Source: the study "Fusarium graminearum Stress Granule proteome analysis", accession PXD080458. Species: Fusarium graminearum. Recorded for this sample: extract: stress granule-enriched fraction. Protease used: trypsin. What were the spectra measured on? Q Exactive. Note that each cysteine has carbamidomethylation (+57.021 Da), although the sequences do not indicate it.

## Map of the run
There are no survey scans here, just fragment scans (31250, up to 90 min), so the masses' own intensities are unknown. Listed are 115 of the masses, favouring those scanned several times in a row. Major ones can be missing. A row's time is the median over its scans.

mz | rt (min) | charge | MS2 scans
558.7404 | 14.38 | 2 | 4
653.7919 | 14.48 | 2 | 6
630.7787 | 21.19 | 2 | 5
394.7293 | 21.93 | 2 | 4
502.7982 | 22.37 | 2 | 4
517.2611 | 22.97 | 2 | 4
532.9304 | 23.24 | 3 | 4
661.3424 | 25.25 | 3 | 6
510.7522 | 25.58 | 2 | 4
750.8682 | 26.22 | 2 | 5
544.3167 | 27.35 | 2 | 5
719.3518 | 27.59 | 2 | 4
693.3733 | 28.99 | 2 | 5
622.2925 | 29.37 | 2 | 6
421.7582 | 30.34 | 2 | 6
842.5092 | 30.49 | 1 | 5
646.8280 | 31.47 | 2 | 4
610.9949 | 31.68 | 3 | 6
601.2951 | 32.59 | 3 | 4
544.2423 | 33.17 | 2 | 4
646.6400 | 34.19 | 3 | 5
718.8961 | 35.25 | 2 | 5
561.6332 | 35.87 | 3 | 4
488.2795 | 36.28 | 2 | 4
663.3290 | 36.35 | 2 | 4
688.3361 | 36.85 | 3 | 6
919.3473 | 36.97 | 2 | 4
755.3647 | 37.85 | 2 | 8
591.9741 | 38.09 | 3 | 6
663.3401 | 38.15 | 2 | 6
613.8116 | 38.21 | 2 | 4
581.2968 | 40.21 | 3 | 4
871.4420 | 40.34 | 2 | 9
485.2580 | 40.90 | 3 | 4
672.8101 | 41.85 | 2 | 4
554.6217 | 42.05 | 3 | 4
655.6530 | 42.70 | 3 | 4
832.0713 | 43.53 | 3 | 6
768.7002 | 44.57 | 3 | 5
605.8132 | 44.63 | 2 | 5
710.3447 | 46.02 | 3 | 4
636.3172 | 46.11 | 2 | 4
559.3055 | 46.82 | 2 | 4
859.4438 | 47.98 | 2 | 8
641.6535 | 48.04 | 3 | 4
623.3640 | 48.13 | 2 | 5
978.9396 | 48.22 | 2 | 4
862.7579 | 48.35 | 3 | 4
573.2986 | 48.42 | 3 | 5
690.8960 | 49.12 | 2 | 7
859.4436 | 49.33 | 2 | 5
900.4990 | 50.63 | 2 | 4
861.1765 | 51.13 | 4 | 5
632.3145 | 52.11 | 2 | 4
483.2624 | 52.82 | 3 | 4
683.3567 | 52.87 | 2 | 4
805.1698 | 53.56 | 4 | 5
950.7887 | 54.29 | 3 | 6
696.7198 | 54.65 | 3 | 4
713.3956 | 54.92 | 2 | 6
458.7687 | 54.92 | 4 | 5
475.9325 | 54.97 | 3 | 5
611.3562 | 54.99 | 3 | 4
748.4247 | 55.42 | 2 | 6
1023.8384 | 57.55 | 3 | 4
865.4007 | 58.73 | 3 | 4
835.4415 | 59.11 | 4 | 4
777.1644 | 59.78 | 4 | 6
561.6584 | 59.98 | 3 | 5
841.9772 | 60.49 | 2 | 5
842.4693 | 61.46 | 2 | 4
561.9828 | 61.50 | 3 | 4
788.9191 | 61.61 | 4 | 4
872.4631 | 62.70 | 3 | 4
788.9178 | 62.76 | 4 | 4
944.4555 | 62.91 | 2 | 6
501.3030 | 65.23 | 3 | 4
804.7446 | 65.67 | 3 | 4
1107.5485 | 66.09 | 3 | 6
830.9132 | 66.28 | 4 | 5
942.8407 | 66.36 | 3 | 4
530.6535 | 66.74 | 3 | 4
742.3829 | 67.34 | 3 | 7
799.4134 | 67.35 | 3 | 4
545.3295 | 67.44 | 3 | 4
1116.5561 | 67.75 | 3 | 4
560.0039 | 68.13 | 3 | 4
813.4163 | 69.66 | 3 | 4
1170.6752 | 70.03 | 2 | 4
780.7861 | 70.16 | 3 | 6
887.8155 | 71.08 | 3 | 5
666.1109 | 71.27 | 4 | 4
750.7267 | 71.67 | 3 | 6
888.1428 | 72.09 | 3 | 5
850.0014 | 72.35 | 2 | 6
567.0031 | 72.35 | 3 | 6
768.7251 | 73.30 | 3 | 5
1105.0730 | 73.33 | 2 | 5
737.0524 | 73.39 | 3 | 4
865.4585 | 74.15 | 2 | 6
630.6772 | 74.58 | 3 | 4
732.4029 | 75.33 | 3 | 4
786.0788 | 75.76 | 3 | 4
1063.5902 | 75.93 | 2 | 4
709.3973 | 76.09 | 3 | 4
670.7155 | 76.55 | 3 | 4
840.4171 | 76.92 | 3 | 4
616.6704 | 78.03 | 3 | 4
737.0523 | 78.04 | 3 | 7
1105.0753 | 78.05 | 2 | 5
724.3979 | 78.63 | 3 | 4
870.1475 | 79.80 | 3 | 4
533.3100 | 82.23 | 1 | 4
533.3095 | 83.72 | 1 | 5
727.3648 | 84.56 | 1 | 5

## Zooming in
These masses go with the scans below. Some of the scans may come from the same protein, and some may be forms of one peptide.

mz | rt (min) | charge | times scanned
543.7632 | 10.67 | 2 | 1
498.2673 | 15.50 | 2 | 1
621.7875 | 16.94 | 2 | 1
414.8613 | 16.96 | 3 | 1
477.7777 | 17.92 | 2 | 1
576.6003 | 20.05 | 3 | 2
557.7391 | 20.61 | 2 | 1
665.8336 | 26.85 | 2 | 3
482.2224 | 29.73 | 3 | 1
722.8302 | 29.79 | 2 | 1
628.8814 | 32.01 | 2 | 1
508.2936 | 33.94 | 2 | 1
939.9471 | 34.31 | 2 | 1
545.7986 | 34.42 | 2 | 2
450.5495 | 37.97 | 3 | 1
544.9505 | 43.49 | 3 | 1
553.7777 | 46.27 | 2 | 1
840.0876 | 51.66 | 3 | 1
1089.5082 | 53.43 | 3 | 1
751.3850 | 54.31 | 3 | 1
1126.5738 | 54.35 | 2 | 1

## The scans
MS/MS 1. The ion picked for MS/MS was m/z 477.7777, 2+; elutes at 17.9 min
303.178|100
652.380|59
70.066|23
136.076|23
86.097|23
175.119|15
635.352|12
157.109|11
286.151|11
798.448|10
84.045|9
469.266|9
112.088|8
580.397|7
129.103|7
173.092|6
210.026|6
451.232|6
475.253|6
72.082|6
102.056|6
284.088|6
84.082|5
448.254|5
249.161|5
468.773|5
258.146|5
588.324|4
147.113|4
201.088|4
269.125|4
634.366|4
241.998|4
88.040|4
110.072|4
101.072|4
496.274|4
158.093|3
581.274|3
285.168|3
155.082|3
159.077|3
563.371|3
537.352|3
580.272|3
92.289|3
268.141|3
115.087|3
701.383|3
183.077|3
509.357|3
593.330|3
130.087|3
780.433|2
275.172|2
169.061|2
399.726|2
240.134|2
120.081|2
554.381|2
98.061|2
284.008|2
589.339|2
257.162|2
Fragment matches: 175.119 = y(1) +R; 303.178 = y(2) +Q; 798.448 = y(7); 399.726 = y(7)(2+); 537.352 = b(5); 652.380 = b(6) +D; 780.433 = b(7) +Q; 157.109 = y(1)-H2O; 158.093 = y(1)-NH3; 285.168 = y(2)-H2O; 286.151 = y(2)-NH3; 634.366 = b(6)-H2O; 635.352 = b(6)-NH3; 509.357 = a(5); 468.773 = precursor-H2O(2+); 469.266 = precursor-NH3(2+); 496.274 = internal PLGID; 70.066 = Imm-P; 84.045 = Imm-Q-NH3; 86.097 = Imm-L/I; 88.040 = Imm-D; 101.072 = Imm-Q; 112.088 = Imm-R-NH3
Candidates, best first:
1) RPLGIDQR: 99%
From: Chromosome 4, complete genome (FG07012.1, I1RS98, Gibberella zeae)

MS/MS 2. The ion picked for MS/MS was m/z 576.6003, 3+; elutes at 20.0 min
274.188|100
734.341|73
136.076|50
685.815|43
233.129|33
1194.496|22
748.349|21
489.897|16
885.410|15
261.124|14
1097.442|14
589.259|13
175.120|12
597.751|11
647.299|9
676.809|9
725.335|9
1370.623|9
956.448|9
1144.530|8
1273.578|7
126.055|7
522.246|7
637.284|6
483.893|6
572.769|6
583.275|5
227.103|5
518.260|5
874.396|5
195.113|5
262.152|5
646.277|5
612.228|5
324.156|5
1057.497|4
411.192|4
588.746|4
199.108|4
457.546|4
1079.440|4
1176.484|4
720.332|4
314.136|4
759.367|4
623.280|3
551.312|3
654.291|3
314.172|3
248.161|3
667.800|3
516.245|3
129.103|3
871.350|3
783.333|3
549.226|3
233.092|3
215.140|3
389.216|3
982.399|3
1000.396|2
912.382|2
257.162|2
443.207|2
Fragment matches: 175.120 = y(1) +R; 274.188 = y(2) +V; 389.216 = y(3) +D; 195.113 = y(3)(2+); 518.260 = y(4) +E; 647.299 = y(5) +E; 324.156 = y(5)(2+); 748.349 = y(6) +T; 885.410 = y(7) +H; 443.207 = y(7)(2+); 956.448 = y(8) +A; 1057.497 = y(9) +T; 1144.530 = y(10) +S; 572.769 = y(10)(2+); 1273.578 = y(11) +E; 637.284 = y(11)(2+); 1370.623 = y(12) +P; 685.815 = y(12)(2+); 457.546 = y(12)(3+); 734.341 = y(13)(2+) +P; 489.897 = y(13)(3+); 522.246 = y(14)(3+) +P; 261.124 = b(2) +YP; 257.162 = y(2)-NH3; 676.809 = y(12)-H2O(2+); 725.335 = y(13)-H2O(2+); 233.129 = a(2); 199.108 = internal PE-CO; 227.103 = internal PE; 314.136 = internal PES; 411.192 = internal PPES; 583.275 = internal PPESTA; 623.280 = internal PESTAH; 136.076 = Imm-Y
Candidates, best first:
1) YPPPESTAHTEEDVR: 99%
From: Chromosome 4, complete genome (FG07012.1, I1RS98, Gibberella zeae)

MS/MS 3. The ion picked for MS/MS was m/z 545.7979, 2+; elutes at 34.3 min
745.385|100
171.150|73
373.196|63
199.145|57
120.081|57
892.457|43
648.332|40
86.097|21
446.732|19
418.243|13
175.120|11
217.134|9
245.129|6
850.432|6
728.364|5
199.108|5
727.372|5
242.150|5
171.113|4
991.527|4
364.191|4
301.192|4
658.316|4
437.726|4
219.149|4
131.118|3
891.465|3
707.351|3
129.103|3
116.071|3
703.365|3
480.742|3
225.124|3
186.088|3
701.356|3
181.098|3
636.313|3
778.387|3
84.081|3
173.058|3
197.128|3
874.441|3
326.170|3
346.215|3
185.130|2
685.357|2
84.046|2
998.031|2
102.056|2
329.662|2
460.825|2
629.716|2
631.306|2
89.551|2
Fragment matches: 175.120 = y(1) +R; 418.243 = y(4) +GSV; 648.332 = y(6) +TE; 745.385 = y(7) +P; 373.196 = y(7)(2+); 892.457 = y(8) +F; 446.732 = y(8)(2+); 991.527 = y(9) +V; 199.145 = b(2) +VV; 346.215 = b(3) +F; 631.306 = y(6)-NH3; 727.372 = y(7)-H2O; 728.364 = y(7)-NH3; 364.191 = y(7)-H2O(2+); 874.441 = y(8)-H2O; 437.726 = y(8)-H2O(2+); 171.150 = a(2); 171.113 = internal PT-CO; 181.098 = internal PT-H2O; 199.108 = internal PT; 217.134 = internal FP-CO; 245.129 = internal FP; 84.046 = Imm-E-H2O; 102.056 = Imm-E; 120.081 = Imm-F
Candidates, best first:
1) VVFPTEGSVR: 99%
From: Chromosome 4, complete genome (FG07012.1, I1RS98, Gibberella zeae)

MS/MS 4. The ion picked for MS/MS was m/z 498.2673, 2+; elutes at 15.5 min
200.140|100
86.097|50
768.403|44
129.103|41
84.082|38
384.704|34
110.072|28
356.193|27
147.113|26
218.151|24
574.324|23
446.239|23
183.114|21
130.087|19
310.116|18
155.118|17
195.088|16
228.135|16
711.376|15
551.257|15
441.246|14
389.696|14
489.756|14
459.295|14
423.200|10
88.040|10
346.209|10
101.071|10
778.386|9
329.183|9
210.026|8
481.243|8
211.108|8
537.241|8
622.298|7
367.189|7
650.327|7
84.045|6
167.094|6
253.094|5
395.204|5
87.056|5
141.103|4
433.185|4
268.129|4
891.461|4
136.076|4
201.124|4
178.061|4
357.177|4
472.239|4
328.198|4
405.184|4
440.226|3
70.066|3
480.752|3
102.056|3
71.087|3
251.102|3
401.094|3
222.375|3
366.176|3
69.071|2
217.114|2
Fragment matches: 147.113 = y(1) +K; 218.151 = y(2) +A; 346.209 = y(3) +Q; 459.295 = y(4) +I; 574.324 = y(5) +D; 711.376 = y(6) +H; 356.193 = y(6)(2+); 768.403 = y(7) +G; 384.704 = y(7)(2+); 441.246 = y(8)(2+) +L; 228.135 = b(2) +NL; 537.241 = b(5) +GHD; 650.327 = b(6) +I; 778.386 = b(7) +Q; 389.696 = b(7)(2+); 129.103 = y(1)-H2O; 130.087 = y(1)-NH3; 201.124 = y(2)-NH3; 328.198 = y(3)-H2O; 329.183 = y(3)-NH3; 211.108 = b(2)-NH3; 268.129 = b(3)-NH3; 405.184 = b(4)-NH3; 87.056 = a(1); 200.140 = a(2); 489.756 = precursor-NH3(2+); 167.094 = internal GH-CO; 195.088 = internal GH; 253.094 = internal HD; 310.116 = internal GHD; 357.177 = internal DIQ; 366.176 = internal HDI; 423.200 = internal LGHD; 84.045 = Imm-Q-NH3; 84.082 = Imm-K-NH3; 86.097 = Imm-L/I; 88.040 = Imm-D; 101.071 = Imm-Q; 110.072 = Imm-H
Candidates, best first:
1) NLGHDIQAK: 99%
From: Chromosome 4, complete genome (FG07012.1, I1RS98, Gibberella zeae)

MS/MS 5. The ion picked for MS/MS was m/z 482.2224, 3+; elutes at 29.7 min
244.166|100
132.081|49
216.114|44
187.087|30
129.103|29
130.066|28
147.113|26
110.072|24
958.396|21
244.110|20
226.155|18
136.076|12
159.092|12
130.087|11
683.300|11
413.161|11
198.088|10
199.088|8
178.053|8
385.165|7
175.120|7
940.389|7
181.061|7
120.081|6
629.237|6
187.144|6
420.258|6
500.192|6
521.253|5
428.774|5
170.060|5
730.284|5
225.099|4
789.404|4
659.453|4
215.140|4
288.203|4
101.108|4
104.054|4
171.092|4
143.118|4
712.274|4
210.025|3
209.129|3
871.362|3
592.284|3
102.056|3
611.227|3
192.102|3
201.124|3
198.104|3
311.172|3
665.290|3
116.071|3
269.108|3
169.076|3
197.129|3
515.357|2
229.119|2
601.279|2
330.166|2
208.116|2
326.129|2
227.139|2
Fragment matches: 147.113 = y(1) +K; 244.166 = y(2) +P; 789.404 = y(7); 601.279 = y(11)(2+); 244.110 = b(2) +GW; 129.103 = y(1)-H2O; 130.087 = y(1)-NH3; 226.155 = y(2)-H2O; 227.139 = y(2)-NH3; 171.092 = y(3)-H2O(2+); 592.284 = y(11)-H2O(2+); 216.114 = a(2); 326.129 = internal GMH; 330.166 = internal TLD; 413.161 = internal SGMH; 101.108 = Imm-K; 102.056 = Imm-E; 104.054 = Imm-M; 110.072 = Imm-H; 159.092 = Imm-W
Candidates, best first:
1) GWSGMHSETLDPK: 90%
From: Chromosome 4, complete genome (FG07012.1, I1RS98, Gibberella zeae)

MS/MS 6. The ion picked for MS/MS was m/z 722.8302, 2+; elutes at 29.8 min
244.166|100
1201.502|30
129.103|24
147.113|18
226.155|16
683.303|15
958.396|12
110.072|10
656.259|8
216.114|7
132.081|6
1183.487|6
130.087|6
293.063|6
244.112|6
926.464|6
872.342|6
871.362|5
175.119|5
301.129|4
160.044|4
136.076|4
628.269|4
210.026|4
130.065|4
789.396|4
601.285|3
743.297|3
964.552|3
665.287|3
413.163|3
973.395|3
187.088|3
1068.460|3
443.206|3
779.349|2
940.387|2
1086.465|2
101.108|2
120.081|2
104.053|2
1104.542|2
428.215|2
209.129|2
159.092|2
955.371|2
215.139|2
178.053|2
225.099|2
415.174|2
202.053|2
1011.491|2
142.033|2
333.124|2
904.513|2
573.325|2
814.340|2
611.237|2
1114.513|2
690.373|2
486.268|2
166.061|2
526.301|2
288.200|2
The same neutral mass as scan 5, at another charge and at about the same time. Shared peaks include scan 5's b(2), y(1), y(2), y(7) and y(11)(2+).
Fragment matches: 147.113 = y(1) +K; 244.166 = y(2) +P; 573.325 = y(5) +TLD; 789.396 = y(7) +SE; 926.464 = y(8) +H; 1114.513 = y(10) +GM; 601.285 = y(11)(2+) +S; 244.112 = b(2) +GW; 656.259 = b(6); 743.297 = b(7) +S; 872.342 = b(8) +E; 973.395 = b(9) +T; 1086.465 = b(10) +L; 1201.502 = b(11) +D; 129.103 = y(1)-H2O; 130.087 = y(1)-NH3; 226.155 = y(2)-H2O; 955.371 = b(9)-H2O; 1068.460 = b(10)-H2O; 1183.487 = b(11)-H2O; 216.114 = a(2); 628.269 = a(6); 215.139 = internal TL; 225.099 = internal HS; 413.163 = internal SGMH; 101.108 = Imm-K; 104.053 = Imm-M; 110.072 = Imm-H; 159.092 = Imm-W
Candidates, best first:
1) GWSGMHSETLDPK: 99%
From: Chromosome 4, complete genome (FG07012.1, I1RS98, Gibberella zeae)

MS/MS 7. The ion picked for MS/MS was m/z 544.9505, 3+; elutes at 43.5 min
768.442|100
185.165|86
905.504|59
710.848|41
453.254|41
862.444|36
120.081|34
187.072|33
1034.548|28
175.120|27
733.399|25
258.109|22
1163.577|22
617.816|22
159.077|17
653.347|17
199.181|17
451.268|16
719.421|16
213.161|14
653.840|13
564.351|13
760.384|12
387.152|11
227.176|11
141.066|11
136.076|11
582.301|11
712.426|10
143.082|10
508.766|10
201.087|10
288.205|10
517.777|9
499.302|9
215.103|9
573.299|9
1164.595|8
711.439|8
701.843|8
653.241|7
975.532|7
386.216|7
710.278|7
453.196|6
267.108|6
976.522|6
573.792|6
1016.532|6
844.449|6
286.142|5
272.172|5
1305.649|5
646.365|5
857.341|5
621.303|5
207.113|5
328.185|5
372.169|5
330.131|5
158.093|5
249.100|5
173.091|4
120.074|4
Fragment matches: 175.120 = y(1) +R; 288.205 = y(2) +I; 451.268 = y(3) +Y; 564.351 = y(4) +I; 768.442 = y(6) +GF; 905.504 = y(7) +H; 453.254 = y(7)(2+); 1034.548 = y(8) +E; 517.777 = y(8)(2+); 582.301 = y(9)(2+) +E; 617.816 = y(10)(2+) +A; 710.848 = y(12)(2+) +DA; 760.384 = y(13)(2+) +V; 213.161 = b(2) +LV; 328.185 = b(3) +D; 158.093 = y(1)-NH3; 1016.532 = y(8)-H2O; 508.766 = y(8)-H2O(2+); 701.843 = y(12)-H2O(2+); 185.165 = a(2); 143.082 = internal AA; 159.077 = internal DA-CO; 173.091 = internal AE-CO; 187.072 = internal DA; 201.087 = internal AE; 215.103 = internal VD; 249.100 = internal EH-H2O; 258.109 = internal DAA; 267.108 = internal EH; 286.142 = internal VDA; 330.131 = internal AEE; 387.152 = internal DAAE; 120.081 = Imm-F; 136.076 = Imm-Y
Candidates, best first:
1) LVDAAEEHGFIYIR: 99%
From: Chromosome 4, complete genome (FG07012.1, I1RS98, Gibberella zeae)

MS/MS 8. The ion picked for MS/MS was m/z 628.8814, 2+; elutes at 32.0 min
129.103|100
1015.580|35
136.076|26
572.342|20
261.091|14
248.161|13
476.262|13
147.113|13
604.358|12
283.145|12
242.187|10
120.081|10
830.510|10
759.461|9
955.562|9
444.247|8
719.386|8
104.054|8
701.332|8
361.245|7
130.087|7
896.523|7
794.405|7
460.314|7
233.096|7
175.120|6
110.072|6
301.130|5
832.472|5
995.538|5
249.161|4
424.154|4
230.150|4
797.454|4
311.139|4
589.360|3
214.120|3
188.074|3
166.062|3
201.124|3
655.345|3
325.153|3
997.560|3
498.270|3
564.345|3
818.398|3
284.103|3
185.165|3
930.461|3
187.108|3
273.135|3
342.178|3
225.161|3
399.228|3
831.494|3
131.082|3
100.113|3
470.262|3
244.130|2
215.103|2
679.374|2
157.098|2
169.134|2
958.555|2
Fragment matches: 147.113 = y(1) +K; 248.161 = y(2) +T; 361.245 = y(3) +L; 460.314 = y(4) +V; 589.360 = y(5) +E; 759.461 = y(7) +GL; 958.555 = y(9) +QA; 1015.580 = y(10) +G; 572.342 = y(11)(2+) +K; 242.187 = b(2) +LK; 797.454 = b(8); 399.228 = b(8)(2+); 896.523 = b(9) +V; 129.103 = y(1)-H2O; 130.087 = y(1)-NH3; 230.150 = y(2)-H2O; 225.161 = b(2)-NH3
Candidates, best first:
1) LKGQAGLEVLTK: 99%
From: Chromosome 4, complete genome (FG07012.1, I1RS98, Gibberella zeae)
Probable second peptide in the scan: MEYLDKPGFR [z=2] - 175.120 = y(1); 261.091 = b(2); 424.154 = b(3); 476.262 = y(4); 604.358 = y(5); 719.386 = y(6); 832.472 = y(7); 995.538 = y(8)

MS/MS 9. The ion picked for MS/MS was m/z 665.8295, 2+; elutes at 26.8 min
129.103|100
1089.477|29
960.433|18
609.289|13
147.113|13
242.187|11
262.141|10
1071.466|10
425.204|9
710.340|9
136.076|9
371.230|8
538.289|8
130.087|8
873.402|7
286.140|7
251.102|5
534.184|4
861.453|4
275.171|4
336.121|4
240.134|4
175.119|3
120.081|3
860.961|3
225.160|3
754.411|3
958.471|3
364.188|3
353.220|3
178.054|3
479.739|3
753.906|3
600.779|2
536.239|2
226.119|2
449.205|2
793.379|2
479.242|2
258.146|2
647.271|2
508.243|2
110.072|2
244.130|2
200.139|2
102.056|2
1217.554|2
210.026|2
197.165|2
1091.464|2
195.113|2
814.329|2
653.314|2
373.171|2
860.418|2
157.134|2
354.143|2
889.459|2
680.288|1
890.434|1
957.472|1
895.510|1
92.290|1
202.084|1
Fragment matches: 147.113 = y(1) +K; 262.141 = y(2) +D; 425.204 = y(3) +Y; 538.289 = y(4) +L; 653.314 = y(5) +D; 710.340 = y(6) +G; 873.402 = y(7) +Y; 960.433 = y(8) +S; 1089.477 = y(9) +E; 609.289 = y(10)(2+) +K; 242.187 = b(2) +LK; 371.230 = b(3) +E; 793.379 = b(7); 129.103 = y(1)-H2O; 130.087 = y(1)-NH3; 244.130 = y(2)-H2O; 1071.466 = y(9)-H2O; 536.239 = y(9)-H2O(2+); 600.779 = y(10)-NH3(2+); 225.160 = b(2)-NH3; 353.220 = b(3)-H2O; 240.134 = internal KE-H2O; 251.102 = internal SY; 258.146 = internal KE; 286.140 = internal GDL; 336.121 = internal YGD; 449.205 = internal YGDL; 508.243 = internal KESY; 102.056 = Imm-E; 136.076 = Imm-Y
Candidates, best first:
1) LKESYGDLYDK: 99%
From: Chromosome 4, complete genome (FG07012.1, I1RS98, Gibberella zeae)

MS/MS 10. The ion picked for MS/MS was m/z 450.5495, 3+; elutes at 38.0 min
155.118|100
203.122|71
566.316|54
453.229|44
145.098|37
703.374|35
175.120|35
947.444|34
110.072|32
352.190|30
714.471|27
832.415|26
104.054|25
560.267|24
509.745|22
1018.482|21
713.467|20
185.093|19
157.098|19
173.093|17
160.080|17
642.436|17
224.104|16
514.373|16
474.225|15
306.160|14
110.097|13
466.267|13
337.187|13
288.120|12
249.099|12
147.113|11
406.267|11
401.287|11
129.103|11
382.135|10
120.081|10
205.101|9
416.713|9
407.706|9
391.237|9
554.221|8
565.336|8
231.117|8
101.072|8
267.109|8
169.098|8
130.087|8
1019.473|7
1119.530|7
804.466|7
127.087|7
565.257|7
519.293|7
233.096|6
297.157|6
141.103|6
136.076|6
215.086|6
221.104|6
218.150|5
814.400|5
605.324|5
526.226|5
Fragment matches: 175.120 = y(1) +R; 306.160 = y(2) +M; 453.229 = y(3) +F; 566.316 = y(4) +L; 703.374 = y(5) +H; 352.190 = y(5)(2+); 832.415 = y(6) +E; 416.713 = y(6)(2+); 947.444 = y(7) +D; 474.225 = y(7)(2+); 1018.482 = y(8) +A; 509.745 = y(8)(2+); 1119.530 = y(9) +T; 560.267 = y(9)(2+); 231.117 = b(2) +VM; 814.400 = y(6)-H2O; 407.706 = y(6)-H2O(2+); 203.122 = a(2); 145.098 = internal TA-CO; 173.093 = internal TA; 205.101 = internal MT-CO; 215.086 = internal MT-H2O; 233.096 = internal MT; 249.099 = internal EH-H2O; 267.109 = internal EH; 288.120 = internal TAD; 382.135 = internal DEH; 104.054 = Imm-M; 110.072 = Imm-H; 120.081 = Imm-F
Candidates, best first:
1) VMTADEHLFMR: 99%
From: Chromosome 4, complete genome (FG07012.1, I1RS98, Gibberella zeae)

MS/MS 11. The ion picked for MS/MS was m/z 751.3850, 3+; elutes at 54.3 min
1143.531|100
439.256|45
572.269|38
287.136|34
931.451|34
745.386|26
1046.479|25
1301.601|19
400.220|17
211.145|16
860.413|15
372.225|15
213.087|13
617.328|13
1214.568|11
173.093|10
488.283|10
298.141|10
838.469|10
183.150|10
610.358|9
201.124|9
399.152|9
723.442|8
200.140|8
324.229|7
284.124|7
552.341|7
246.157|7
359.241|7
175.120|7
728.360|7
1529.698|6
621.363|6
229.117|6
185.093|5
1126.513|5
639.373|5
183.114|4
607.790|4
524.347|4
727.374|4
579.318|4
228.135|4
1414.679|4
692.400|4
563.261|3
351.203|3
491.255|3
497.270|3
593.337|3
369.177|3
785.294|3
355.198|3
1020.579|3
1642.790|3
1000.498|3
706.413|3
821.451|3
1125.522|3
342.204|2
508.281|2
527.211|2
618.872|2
Fragment matches: 175.120 = y(1) +R; 246.157 = y(2) +A; 359.241 = y(3) +I; 488.283 = y(4) +E; 617.328 = y(5) +E; 745.386 = y(6) +Q; 860.413 = y(7) +D; 931.451 = y(8) +A; 1046.479 = y(9) +D; 1143.531 = y(10) +P; 572.269 = y(10)(2+); 1214.568 = y(11) +A; 607.790 = y(11)(2+); 1301.601 = y(12) +S; 1414.679 = y(13) +I; 1529.698 = y(14) +D; 1642.790 = y(15) +I; 173.093 = b(2) +TA; 287.136 = b(3) +N; 400.220 = b(4) +I; 497.270 = b(5) +P; 610.358 = b(6) +L; 723.442 = b(7) +I; 838.469 = b(8) +D; 727.374 = y(6)-H2O; 728.360 = y(6)-NH3; 1125.522 = y(10)-H2O; 1126.513 = y(10)-NH3; 563.261 = y(10)-H2O(2+); 593.337 = b(6)-NH3; 706.413 = b(7)-NH3; 1020.579 = b(10)-H2O; 372.225 = a(4); 183.114 = internal IS-H2O; 183.150 = internal IP-CO; 185.093 = internal PD-CO; 200.140 = internal NI-CO; 201.124 = internal IS; 211.145 = internal IP; 213.087 = internal PD; 228.135 = internal NI; 229.117 = internal ID; 284.124 = internal APD; 324.229 = internal IPL; 342.204 = internal LID; 399.152 = internal PDAD; 439.256 = internal PLID; 527.211 = internal PDADQ; 552.341 = internal PLIDI; 639.373 = internal PLIDIS
Candidates, best first:
1) TANIPLIDISAPDADQEEIAR: 99%
From: Chromosome 4, complete genome (FG07012.1, I1RS98, Gibberella zeae)

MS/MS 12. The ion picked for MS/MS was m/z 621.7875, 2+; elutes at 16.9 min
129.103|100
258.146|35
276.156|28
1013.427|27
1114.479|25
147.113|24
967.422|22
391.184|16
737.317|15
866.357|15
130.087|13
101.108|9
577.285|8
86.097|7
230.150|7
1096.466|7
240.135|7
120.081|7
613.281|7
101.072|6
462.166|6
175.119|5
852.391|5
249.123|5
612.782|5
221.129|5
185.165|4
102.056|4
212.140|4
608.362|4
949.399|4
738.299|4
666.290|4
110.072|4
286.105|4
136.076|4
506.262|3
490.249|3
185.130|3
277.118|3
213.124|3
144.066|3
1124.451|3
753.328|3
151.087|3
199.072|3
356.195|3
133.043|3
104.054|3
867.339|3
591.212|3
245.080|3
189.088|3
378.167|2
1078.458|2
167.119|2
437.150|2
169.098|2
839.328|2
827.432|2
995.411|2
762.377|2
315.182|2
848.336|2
Fragment matches: 147.113 = y(1) +K; 276.156 = y(2) +E; 391.184 = y(3) +D; 490.249 = y(4) +V; 577.285 = y(5) +S; 737.317 = y(6) +C; 866.357 = y(7) +E; 1013.427 = y(8) +F; 1114.479 = y(9) +T; 230.150 = b(2) +KT; 506.262 = b(4) +FE; 666.290 = b(5) +C; 753.328 = b(6) +S; 852.391 = b(7) +V; 967.422 = b(8) +D; 1096.466 = b(9) +E; 129.103 = y(1)-H2O; 130.087 = y(1)-NH3; 258.146 = y(2)-H2O; 995.411 = y(8)-H2O; 212.140 = b(2)-H2O; 213.124 = b(2)-NH3; 1078.458 = b(9)-H2O; 101.108 = a(1); 612.782 = precursor-H2O(2+); 613.281 = precursor-NH3(2+); 221.129 = internal TF-CO; 245.080 = internal DE; 249.123 = internal TF; 277.118 = internal FE; 378.167 = internal TFE; 437.150 = internal FEC; 462.166 = internal CSVD; 102.056 = Imm-E; 120.081 = Imm-F; 133.043 = Imm-C(cam)
Candidates, best first:
1) KTFECSVDEK: 99%
From: Chromosome 4, complete genome (FG07012.1, I1RS98, Gibberella zeae)

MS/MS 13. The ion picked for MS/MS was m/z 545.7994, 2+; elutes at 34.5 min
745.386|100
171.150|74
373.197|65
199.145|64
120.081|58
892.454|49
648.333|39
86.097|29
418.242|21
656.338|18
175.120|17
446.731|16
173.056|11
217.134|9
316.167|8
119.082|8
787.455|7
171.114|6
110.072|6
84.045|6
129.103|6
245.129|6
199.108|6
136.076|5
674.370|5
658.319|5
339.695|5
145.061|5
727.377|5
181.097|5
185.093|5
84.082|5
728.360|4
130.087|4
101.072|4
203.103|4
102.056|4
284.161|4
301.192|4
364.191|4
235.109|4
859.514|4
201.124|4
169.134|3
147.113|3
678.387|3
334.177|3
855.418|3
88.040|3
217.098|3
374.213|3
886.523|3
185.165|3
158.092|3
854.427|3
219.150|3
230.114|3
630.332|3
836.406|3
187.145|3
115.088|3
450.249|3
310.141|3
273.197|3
The same precursor as scan 3 and at about the same time. The peaks in common include scan 3's b(2), y(1), y(4), y(6), y(7), y(7)(2+), y(8) and y(8)(2+).
Fragment matches: 175.120 = y(1) +R; 418.242 = y(4) +GSV; 648.333 = y(6) +TE; 745.386 = y(7) +P; 373.197 = y(7)(2+); 892.454 = y(8) +F; 446.731 = y(8)(2+); 199.145 = b(2) +VV; 158.092 = y(1)-NH3; 727.377 = y(7)-H2O; 728.360 = y(7)-NH3; 364.191 = y(7)-H2O(2+); 171.150 = a(2); 145.061 = internal GS; 171.114 = internal PT-CO; 181.097 = internal PT-H2O; 199.108 = internal PT; 217.134 = internal FP-CO; 245.129 = internal FP; 84.045 = Imm-E-H2O; 102.056 = Imm-E; 120.081 = Imm-F
Candidates, best first:
1) VVFPTEGSVR: 99%
From: Chromosome 4, complete genome (FG07012.1, I1RS98, Gibberella zeae)

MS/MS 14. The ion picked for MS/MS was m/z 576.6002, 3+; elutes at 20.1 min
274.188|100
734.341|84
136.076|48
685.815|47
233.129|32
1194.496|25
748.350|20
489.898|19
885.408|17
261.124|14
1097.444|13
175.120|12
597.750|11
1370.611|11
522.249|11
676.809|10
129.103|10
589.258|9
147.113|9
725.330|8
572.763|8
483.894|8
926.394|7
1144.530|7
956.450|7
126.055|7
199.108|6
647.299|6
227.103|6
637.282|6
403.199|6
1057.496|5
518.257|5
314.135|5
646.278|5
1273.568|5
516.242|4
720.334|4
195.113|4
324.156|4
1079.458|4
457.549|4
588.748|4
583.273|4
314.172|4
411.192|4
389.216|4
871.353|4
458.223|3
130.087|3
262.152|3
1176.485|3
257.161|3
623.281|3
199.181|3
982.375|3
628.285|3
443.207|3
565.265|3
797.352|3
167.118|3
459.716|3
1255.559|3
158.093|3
Same precursor as scan 2 and at about the same time. The peaks in common include that scan's y(11), y(11)(2+), y(12), y(12)(2+), y(12)(3+), y(13)(2+), y(13)(3+) and y(14)(3+).
Fragment matches: 175.120 = y(1) +R; 274.188 = y(2) +V; 389.216 = y(3) +D; 195.113 = y(3)(2+); 518.257 = y(4) +E; 647.299 = y(5) +E; 324.156 = y(5)(2+); 748.350 = y(6) +T; 885.408 = y(7) +H; 443.207 = y(7)(2+); 956.450 = y(8) +A; 1057.496 = y(9) +T; 1144.530 = y(10) +S; 572.763 = y(10)(2+); 1273.568 = y(11) +E; 637.282 = y(11)(2+); 1370.611 = y(12) +P; 685.815 = y(12)(2+); 457.549 = y(12)(3+); 734.341 = y(13)(2+) +P; 489.898 = y(13)(3+); 522.249 = y(14)(3+) +P; 261.124 = b(2) +YP; 158.093 = y(1)-NH3; 257.161 = y(2)-NH3; 1255.559 = y(11)-H2O; 628.285 = y(11)-H2O(2+); 676.809 = y(12)-H2O(2+); 725.330 = y(13)-H2O(2+); 233.129 = a(2); 199.108 = internal PE-CO; 227.103 = internal PE; 314.135 = internal PES; 411.192 = internal PPES; 583.273 = internal PPESTA; 623.281 = internal PESTAH; 136.076 = Imm-Y
Candidates, best first:
1) YPPPESTAHTEEDVR: 99%
From: Chromosome 4, complete genome (FG07012.1, I1RS98, Gibberella zeae)

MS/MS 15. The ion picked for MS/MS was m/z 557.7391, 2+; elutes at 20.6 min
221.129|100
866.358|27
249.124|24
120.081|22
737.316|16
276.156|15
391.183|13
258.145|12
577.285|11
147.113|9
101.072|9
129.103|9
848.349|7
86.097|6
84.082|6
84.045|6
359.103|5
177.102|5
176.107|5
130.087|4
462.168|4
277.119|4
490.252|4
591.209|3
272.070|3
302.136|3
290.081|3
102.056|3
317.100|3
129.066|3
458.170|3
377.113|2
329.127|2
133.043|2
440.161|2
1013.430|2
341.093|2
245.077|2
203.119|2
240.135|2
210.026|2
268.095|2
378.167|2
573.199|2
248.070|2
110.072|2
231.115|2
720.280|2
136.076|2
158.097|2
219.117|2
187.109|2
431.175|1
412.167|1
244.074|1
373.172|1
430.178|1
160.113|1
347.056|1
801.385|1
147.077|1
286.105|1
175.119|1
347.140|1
Relative to scan 12, the neutral mass is about 128.10 Da lighter. Recurring here: scan 12's y(1), y(2), y(3), y(4), y(5), y(6), y(7) and y(8). Moved by the same mass: that scan's b(4) to 378.167 (b(3) here).
Fragment matches: 147.113 = y(1) +K; 276.156 = y(2) +E; 391.183 = y(3) +D; 490.252 = y(4) +V; 577.285 = y(5) +S; 737.316 = y(6) +C; 866.358 = y(7) +E; 1013.430 = y(8) +F; 249.124 = b(2) +TF; 378.167 = b(3) +E; 129.103 = y(1)-H2O; 130.087 = y(1)-NH3; 258.145 = y(2)-H2O; 373.172 = y(3)-H2O; 848.349 = y(7)-H2O; 231.115 = b(2)-H2O; 221.129 = a(2); 187.109 = internal SV; 245.077 = internal DE; 248.070 = internal CS; 272.070 = internal EC-H2O; 277.119 = internal FE; 290.081 = internal EC; 302.136 = internal SVD; 329.127 = internal CSV-H2O; 347.140 = internal CSV; 359.103 = internal ECS-H2O; 377.113 = internal ECS; 431.175 = internal SVDE; 462.168 = internal CSVD; 84.045 = Imm-E-H2O; 84.082 = Imm-K-NH3; 102.056 = Imm-E; 120.081 = Imm-F; 133.043 = Imm-C(cam)
Candidates, best first:
1) TFECSVDEK: 99%
From: Chromosome 4, complete genome (FG07012.1, I1RS98, Gibberella zeae)

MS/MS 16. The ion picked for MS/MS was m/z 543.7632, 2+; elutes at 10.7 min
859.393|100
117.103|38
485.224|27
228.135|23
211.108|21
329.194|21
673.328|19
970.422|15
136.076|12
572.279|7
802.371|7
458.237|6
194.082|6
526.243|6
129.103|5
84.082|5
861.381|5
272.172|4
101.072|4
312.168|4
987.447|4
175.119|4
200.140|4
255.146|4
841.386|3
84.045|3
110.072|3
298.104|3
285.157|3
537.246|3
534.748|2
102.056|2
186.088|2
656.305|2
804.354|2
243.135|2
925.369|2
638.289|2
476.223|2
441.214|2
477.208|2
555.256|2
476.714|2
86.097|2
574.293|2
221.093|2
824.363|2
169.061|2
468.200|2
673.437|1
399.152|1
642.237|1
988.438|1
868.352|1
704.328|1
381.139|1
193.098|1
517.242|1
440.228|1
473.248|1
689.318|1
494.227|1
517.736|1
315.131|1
Fragment matches: 175.119 = y(1) +R; 272.172 = y(2) +P; 329.194 = y(3) +G; 458.237 = y(4) +E; 572.279 = y(5) +N; 673.328 = y(6) +T; 802.371 = y(7) +E; 859.393 = y(8) +G; 987.447 = y(9) +Q; 494.227 = y(9)(2+); 228.135 = b(2) +VQ; 285.157 = b(3) +G; 255.146 = y(2)-NH3; 312.168 = y(3)-NH3; 440.228 = y(4)-H2O; 441.214 = y(4)-NH3; 555.256 = y(5)-NH3; 656.305 = y(6)-NH3; 841.386 = y(8)-H2O; 970.422 = y(9)-NH3; 485.224 = y(9)-H2O(2+); 211.108 = b(2)-NH3; 200.140 = a(2); 186.088 = internal QG; 315.131 = internal QGE; 84.045 = Imm-E-H2O; 101.072 = Imm-Q; 102.056 = Imm-E
Candidates, best first:
1) VQGETNEGPR: 99%
From: Chromosome 4, complete genome (FG07012.1, I1RS98, Gibberella zeae)

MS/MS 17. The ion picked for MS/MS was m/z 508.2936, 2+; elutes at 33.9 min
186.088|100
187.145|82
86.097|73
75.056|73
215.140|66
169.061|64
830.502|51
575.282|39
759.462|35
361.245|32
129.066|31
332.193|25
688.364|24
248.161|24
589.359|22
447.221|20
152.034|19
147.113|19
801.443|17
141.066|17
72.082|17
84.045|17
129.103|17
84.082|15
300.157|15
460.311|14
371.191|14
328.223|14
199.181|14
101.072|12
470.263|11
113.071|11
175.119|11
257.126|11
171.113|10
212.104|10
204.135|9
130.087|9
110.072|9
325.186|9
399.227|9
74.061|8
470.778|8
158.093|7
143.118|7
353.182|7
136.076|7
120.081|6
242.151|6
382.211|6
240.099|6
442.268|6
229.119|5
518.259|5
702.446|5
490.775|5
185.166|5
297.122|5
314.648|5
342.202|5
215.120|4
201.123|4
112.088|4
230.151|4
Compared with scan 8, this peptide measures about 241.18 Da lighter. Shared peaks include scan 8's y(1), y(2), y(3), y(4), y(5) and y(7).
Fragment matches: 147.113 = y(1) +K; 248.161 = y(2) +T; 361.245 = y(3) +L; 460.311 = y(4) +V; 589.359 = y(5) +E; 702.446 = y(6) +L; 759.462 = y(7) +G; 830.502 = y(8) +A; 186.088 = b(2) +GQ; 257.126 = b(3) +A; 129.103 = y(1)-H2O; 130.087 = y(1)-NH3; 230.151 = y(2)-H2O; 470.778 = y(9)-H2O(2+); 169.061 = b(2)-NH3; 240.099 = b(3)-NH3; 297.122 = b(4)-NH3; 158.093 = a(2); 129.066 = internal AG; 143.118 = internal GL-CO; 171.113 = internal GL; 187.145 = internal LT-CO; 201.123 = internal EV-CO; 215.140 = internal LT; 229.119 = internal EV; 242.151 = internal AGL; 300.157 = internal GLE; 342.202 = internal LEV; 371.191 = internal AGLE; 399.227 = internal GLEV; 72.082 = Imm-V; 74.061 = Imm-T; 84.045 = Imm-E-H2O; 84.082 = Imm-K-NH3; 86.097 = Imm-L/I; 101.072 = Imm-Q
Candidates, best first:
1) GQAGLEVLTK: 99%
From: Chromosome 4, complete genome (FG07012.1, I1RS98, Gibberella zeae)

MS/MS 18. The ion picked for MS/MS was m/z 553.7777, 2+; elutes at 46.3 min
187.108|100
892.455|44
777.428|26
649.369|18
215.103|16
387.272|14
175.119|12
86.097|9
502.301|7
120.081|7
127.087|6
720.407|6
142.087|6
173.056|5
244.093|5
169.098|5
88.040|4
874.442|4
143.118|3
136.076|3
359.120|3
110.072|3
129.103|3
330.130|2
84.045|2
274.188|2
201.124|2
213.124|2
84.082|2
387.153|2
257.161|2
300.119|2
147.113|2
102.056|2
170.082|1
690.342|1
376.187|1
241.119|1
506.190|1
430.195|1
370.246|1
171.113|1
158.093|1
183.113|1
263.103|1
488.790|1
Fragment matches: 175.119 = y(1) +R; 274.188 = y(2) +V; 387.272 = y(3) +L; 502.301 = y(4) +D; 649.369 = y(5) +F; 720.407 = y(6) +A; 777.428 = y(7) +G; 892.455 = y(8) +D; 215.103 = b(2) +DV; 330.130 = b(3) +D; 387.153 = b(4) +G; 158.093 = y(1)-NH3; 257.161 = y(2)-NH3; 370.246 = y(3)-NH3; 874.442 = y(8)-H2O; 88.040 = a(1); 187.108 = a(2); 173.056 = internal DG; 244.093 = internal DGA; 263.103 = internal FD; 376.187 = internal FDL; 86.097 = Imm-L/I; 120.081 = Imm-F
Candidates, best first:
1) DVDGAFDLVR: 99%
From: Chromosome 4, complete genome (FG07012.1, I1RS98, Gibberella zeae)

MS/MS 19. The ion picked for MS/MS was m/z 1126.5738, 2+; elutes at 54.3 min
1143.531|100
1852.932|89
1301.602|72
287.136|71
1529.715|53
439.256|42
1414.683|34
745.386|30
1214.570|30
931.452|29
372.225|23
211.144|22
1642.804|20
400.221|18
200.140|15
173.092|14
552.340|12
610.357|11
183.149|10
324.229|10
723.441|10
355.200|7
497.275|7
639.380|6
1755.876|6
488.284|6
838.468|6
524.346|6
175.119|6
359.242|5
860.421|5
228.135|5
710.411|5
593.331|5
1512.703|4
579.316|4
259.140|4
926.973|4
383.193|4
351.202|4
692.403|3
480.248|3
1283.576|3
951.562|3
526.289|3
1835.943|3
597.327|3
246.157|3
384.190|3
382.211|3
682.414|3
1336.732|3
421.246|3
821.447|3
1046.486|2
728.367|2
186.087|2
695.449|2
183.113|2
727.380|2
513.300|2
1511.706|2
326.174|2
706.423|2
The same neutral mass as scan 11, at another charge and at about the same time. Recurring here: scan 11's y(8), y(9), y(10), y(11), y(12), y(13), y(14) and y(15).
Fragment matches: 175.119 = y(1) +R; 246.157 = y(2) +A; 359.242 = y(3) +I; 488.284 = y(4) +E; 745.386 = y(6) +QE; 860.421 = y(7) +D; 931.452 = y(8) +A; 1046.486 = y(9) +D; 1143.531 = y(10) +P; 1214.570 = y(11) +A; 1301.602 = y(12) +S; 1414.683 = y(13) +I; 1529.715 = y(14) +D; 1642.804 = y(15) +I; 1755.876 = y(16) +L; 1852.932 = y(17) +P; 926.973 = y(17)(2+); 173.092 = b(2) +TA; 287.136 = b(3) +N; 400.221 = b(4) +I; 497.275 = b(5) +P; 610.357 = b(6) +L; 723.441 = b(7) +I; 838.468 = b(8) +D; 951.562 = b(9) +I; 727.380 = y(6)-H2O; 728.367 = y(6)-NH3; 1511.706 = y(14)-H2O; 382.211 = b(4)-H2O; 383.193 = b(4)-NH3; 480.248 = b(5)-NH3; 593.331 = b(6)-NH3; 821.447 = b(8)-NH3; 259.140 = a(3); 372.225 = a(4); 695.449 = a(7); 183.149 = internal IP-CO; 186.087 = internal AN; 200.140 = internal NI-CO; 211.144 = internal IP; 228.135 = internal NI; 324.229 = internal IPL; 439.256 = internal PLID; 552.340 = internal PLIDI
Candidates, best first:
1) TANIPLIDISAPDADQEEIAR: 99%
From: Chromosome 4, complete genome (FG07012.1, I1RS98, Gibberella zeae)

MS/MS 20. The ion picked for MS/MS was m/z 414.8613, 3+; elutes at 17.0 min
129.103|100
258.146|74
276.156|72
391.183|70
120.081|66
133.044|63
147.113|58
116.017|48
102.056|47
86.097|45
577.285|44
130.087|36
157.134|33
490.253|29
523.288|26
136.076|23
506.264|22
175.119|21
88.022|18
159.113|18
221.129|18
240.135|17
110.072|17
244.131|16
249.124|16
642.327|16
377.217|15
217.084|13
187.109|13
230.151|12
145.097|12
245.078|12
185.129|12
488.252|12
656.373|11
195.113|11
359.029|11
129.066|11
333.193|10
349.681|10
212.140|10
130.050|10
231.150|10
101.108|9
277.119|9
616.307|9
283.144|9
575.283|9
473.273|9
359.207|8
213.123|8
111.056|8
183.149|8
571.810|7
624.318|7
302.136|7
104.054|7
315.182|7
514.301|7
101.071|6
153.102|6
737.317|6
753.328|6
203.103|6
The same neutral mass as scan 12, at another charge and at about the same time. Recurring here: that scan's b(4), b(6), y(1), y(2), y(3), y(4), y(5) and y(6).
Fragment matches: 147.113 = y(1) +K; 276.156 = y(2) +E; 391.183 = y(3) +D; 490.253 = y(4) +V; 577.285 = y(5) +S; 737.317 = y(6) +C; 230.151 = b(2) +KT; 377.217 = b(3) +F; 506.264 = b(4) +E; 753.328 = b(6) +CS; 129.103 = y(1)-H2O; 130.087 = y(1)-NH3; 258.146 = y(2)-H2O; 212.140 = b(2)-H2O; 213.123 = b(2)-NH3; 359.207 = b(3)-H2O; 488.252 = b(4)-H2O; 101.108 = a(1); 159.113 = internal SV-CO; 187.109 = internal SV; 217.084 = internal DE-CO; 221.129 = internal TF-CO; 245.078 = internal DE; 249.124 = internal TF; 277.119 = internal FE; 302.136 = internal SVD; 102.056 = Imm-E; 120.081 = Imm-F; 133.044 = Imm-C(cam)
Candidates, best first:
1) KTFECSVDEK: 99%
From: Chromosome 4, complete genome (FG07012.1, I1RS98, Gibberella zeae)

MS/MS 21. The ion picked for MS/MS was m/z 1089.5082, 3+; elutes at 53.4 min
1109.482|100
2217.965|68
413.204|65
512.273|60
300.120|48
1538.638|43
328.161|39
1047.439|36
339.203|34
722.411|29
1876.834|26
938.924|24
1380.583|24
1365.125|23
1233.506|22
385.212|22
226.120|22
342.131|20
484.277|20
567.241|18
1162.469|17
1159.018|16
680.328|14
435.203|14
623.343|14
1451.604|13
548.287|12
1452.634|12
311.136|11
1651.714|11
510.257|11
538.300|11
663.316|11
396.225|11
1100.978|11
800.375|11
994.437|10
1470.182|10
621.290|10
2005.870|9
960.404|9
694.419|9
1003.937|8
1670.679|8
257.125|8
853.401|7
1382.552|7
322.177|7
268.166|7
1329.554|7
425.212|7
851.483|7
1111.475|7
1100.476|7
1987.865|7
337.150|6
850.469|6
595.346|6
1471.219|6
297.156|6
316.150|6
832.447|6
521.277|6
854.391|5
Fragment matches: 435.203 = y(3) +CQK; 548.287 = y(4) +L; 663.316 = y(5) +D; 800.375 = y(6) +H; 960.404 = y(7) +C; 1047.439 = y(8) +S; 1162.469 = y(9) +D; 1233.506 = y(10) +A; 1380.583 = y(11) +F; 1451.604 = y(12) +A; 1538.638 = y(13) +S; 1651.714 = y(14) +I; 1876.834 = y(16) +PQ; 938.924 = y(16)(2+); 2005.870 = y(17) +E; 2217.965 = y(19) +PD; 1109.482 = y(19)(2+); 1159.018 = y(20)(2+) +V; 1365.125 = y(24)(2+); 1470.182 = y(26)(2+) +PL; 328.161 = b(3) +AQQ; 425.212 = b(4) +P; 538.300 = b(5) +L; 1987.865 = y(17)-H2O; 994.437 = y(17)-H2O(2+); 1100.476 = y(19)-H2O(2+); 1100.978 = y(19)-NH3(2+); 311.136 = b(3)-NH3; 521.277 = b(5)-NH3; 226.120 = internal QP; 257.125 = internal QQ; 300.120 = internal PSD; 316.150 = internal SDL; 339.203 = internal QPL; 342.131 = internal PDE; 413.204 = internal LPSD; 510.257 = internal PLPSD; 512.273 = internal PSDLV; 567.241 = internal PDEPQ; 623.343 = internal PLPSDL; 680.328 = internal PDEPQI
Candidates, best first:
1) AQQPLPSDLVPDEPQISAFADSCHDLCQK: 99%
From: Chromosome 4, complete genome (FG07012.1, I1RS98, Gibberella zeae)

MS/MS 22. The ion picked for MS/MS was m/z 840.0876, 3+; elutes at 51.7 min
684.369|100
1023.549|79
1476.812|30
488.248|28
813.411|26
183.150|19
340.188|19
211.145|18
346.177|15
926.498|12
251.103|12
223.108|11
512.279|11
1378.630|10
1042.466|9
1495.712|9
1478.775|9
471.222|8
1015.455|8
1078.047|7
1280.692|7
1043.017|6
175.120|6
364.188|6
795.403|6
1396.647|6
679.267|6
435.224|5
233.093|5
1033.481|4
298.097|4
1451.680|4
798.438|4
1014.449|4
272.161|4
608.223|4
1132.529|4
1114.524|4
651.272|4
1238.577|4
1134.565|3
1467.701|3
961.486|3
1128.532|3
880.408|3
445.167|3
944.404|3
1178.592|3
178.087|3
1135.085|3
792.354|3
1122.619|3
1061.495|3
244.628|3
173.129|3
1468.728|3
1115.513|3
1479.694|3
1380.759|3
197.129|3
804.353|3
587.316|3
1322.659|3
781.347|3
Fragment matches: 175.120 = y(1) +R; 488.248 = y(4) +PSE; 244.628 = y(4)(2+); 587.316 = y(5) +V; 684.369 = y(6) +P; 813.411 = y(7) +E; 926.498 = y(8) +L; 1023.549 = y(9) +P; 512.279 = y(9)(2+); 1122.619 = y(10) +V; 1280.692 = y(12) +GT; 1476.812 = y(14) +PV; 1078.047 = y(19)(2+); 251.103 = b(2) +YS; 364.188 = b(3) +I; 435.224 = b(4) +A; 1238.577 = b(10); 1396.647 = b(12) +GT; 1495.712 = b(13) +V; 471.222 = y(4)-NH3; 795.403 = y(7)-H2O; 798.438 = y(15)-H2O(2+); 233.093 = b(2)-H2O; 346.177 = b(3)-H2O; 1378.630 = b(12)-H2O; 223.108 = a(2); 183.150 = internal PL-CO; 197.129 = internal PV; 211.145 = internal PL; 272.161 = internal SIA; 298.097 = internal CH; 340.188 = internal PLE; 445.167 = internal FCH
Candidates, best first:
1) YSIAYFCHPVGTVPLEPVPSER: 99%
From: Chromosome 4, complete genome (FG07012.1, I1RS98, Gibberella zeae)

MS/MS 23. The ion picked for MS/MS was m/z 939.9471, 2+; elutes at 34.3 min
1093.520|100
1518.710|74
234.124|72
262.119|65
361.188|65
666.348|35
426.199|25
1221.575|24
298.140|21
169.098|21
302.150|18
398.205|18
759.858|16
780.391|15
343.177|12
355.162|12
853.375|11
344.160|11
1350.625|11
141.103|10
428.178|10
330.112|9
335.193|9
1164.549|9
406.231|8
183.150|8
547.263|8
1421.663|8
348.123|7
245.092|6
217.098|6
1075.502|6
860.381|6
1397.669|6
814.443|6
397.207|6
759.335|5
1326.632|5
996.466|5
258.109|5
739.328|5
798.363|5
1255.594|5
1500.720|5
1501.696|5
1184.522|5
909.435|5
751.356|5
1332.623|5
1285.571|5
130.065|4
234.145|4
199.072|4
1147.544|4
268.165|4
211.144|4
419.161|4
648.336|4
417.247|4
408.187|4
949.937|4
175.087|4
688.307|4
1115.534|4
Fragment matches: 234.145 = y(2) +SK; 335.193 = y(3) +T; 406.231 = y(4) +A; 666.348 = y(6) +PY; 780.391 = y(7) +N; 909.435 = y(8) +E; 996.466 = y(9) +S; 1093.520 = y(10) +P; 547.263 = y(10)(2+); 1164.549 = y(11) +A; 1221.575 = y(12) +G; 1350.625 = y(13) +E; 1421.663 = y(14) +A; 1518.710 = y(15) +P; 759.858 = y(15)(2+); 262.119 = b(2) +NF; 361.188 = b(3) +V; 648.336 = y(6)-H2O; 1075.502 = y(10)-H2O; 1501.696 = y(15)-NH3; 245.092 = b(2)-NH3; 343.177 = b(3)-H2O; 344.160 = b(3)-NH3; 234.124 = a(2); 141.103 = internal PA-CO; 169.098 = internal PA; 258.109 = internal AEG; 268.165 = internal VPA; 298.140 = internal PAE; 355.162 = internal PAEG; 397.207 = internal VPAE; 426.199 = internal PAEGA; 428.178 = internal PSEN
Candidates, best first:
1) NFVPAEGAPSENPYATSK: 99%
From: Chromosome 4, complete genome (FG07012.1, I1RS98, Gibberella zeae)

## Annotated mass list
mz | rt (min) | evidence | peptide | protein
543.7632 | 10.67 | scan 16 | VQGETNEGPR | Chromosome 4, complete genome (I1RS98)
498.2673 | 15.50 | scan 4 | NLGHDIQAK | Chromosome 4, complete genome (I1RS98)
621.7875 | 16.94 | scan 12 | KTFECSVDEK | Chromosome 4, complete genome (I1RS98)
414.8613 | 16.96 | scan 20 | KTFECSVDEK | Chromosome 4, complete genome (I1RS98)
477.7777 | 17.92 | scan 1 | RPLGIDQR | Chromosome 4, complete genome (I1RS98)
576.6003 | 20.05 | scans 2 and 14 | YPPPESTAHTEEDVR | Chromosome 4, complete genome (I1RS98)
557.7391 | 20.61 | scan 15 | TFECSVDEK | Chromosome 4, complete genome (I1RS98)
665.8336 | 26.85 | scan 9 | LKESYGDLYDK | Chromosome 4, complete genome (I1RS98)
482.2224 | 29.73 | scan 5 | GWSGMHSETLDPK | Chromosome 4, complete genome (I1RS98)
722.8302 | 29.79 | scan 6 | GWSGMHSETLDPK | Chromosome 4, complete genome (I1RS98)
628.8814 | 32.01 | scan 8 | LKGQAGLEVLTK | Chromosome 4, complete genome (I1RS98)
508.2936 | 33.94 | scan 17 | GQAGLEVLTK | Chromosome 4, complete genome (I1RS98)
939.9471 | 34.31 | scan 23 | NFVPAEGAPSENPYATSK | Chromosome 4, complete genome (I1RS98)
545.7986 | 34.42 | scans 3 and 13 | VVFPTEGSVR | Chromosome 4, complete genome (I1RS98)
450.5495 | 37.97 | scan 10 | VMTADEHLFMR | Chromosome 4, complete genome (I1RS98)
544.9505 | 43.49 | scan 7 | LVDAAEEHGFIYIR | Chromosome 4, complete genome (I1RS98)
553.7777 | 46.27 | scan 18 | DVDGAFDLVR | Chromosome 4, complete genome (I1RS98)
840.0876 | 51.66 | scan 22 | YSIAYFCHPVGTVPLEPVPSER | Chromosome 4, complete genome (I1RS98)
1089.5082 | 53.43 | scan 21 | AQQPLPSDLVPDEPQISAFADSCHDLCQK | Chromosome 4, complete genome (I1RS98)
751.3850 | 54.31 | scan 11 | TANIPLIDISAPDADQEEIAR | Chromosome 4, complete genome (I1RS98)
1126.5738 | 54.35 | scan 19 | TANIPLIDISAPDADQEEIAR | Chromosome 4, complete genome (I1RS98)

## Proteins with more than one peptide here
- Scans 1, 2, 3, 4, 5, 6, 7, 8, 9, 10, 11, 12, 13, 14, 15, 16, 17, 18, 19, 20, 21, 22 and 23: 18 peptides of Chromosome 4, complete genome (FG07012.1, I1RS98, Gibberella zeae). These scans cover residues 14-42, 44-86, 97-109, 130-158, 193-207, 223-234, 279-320 and 323-362 of its 364 residues.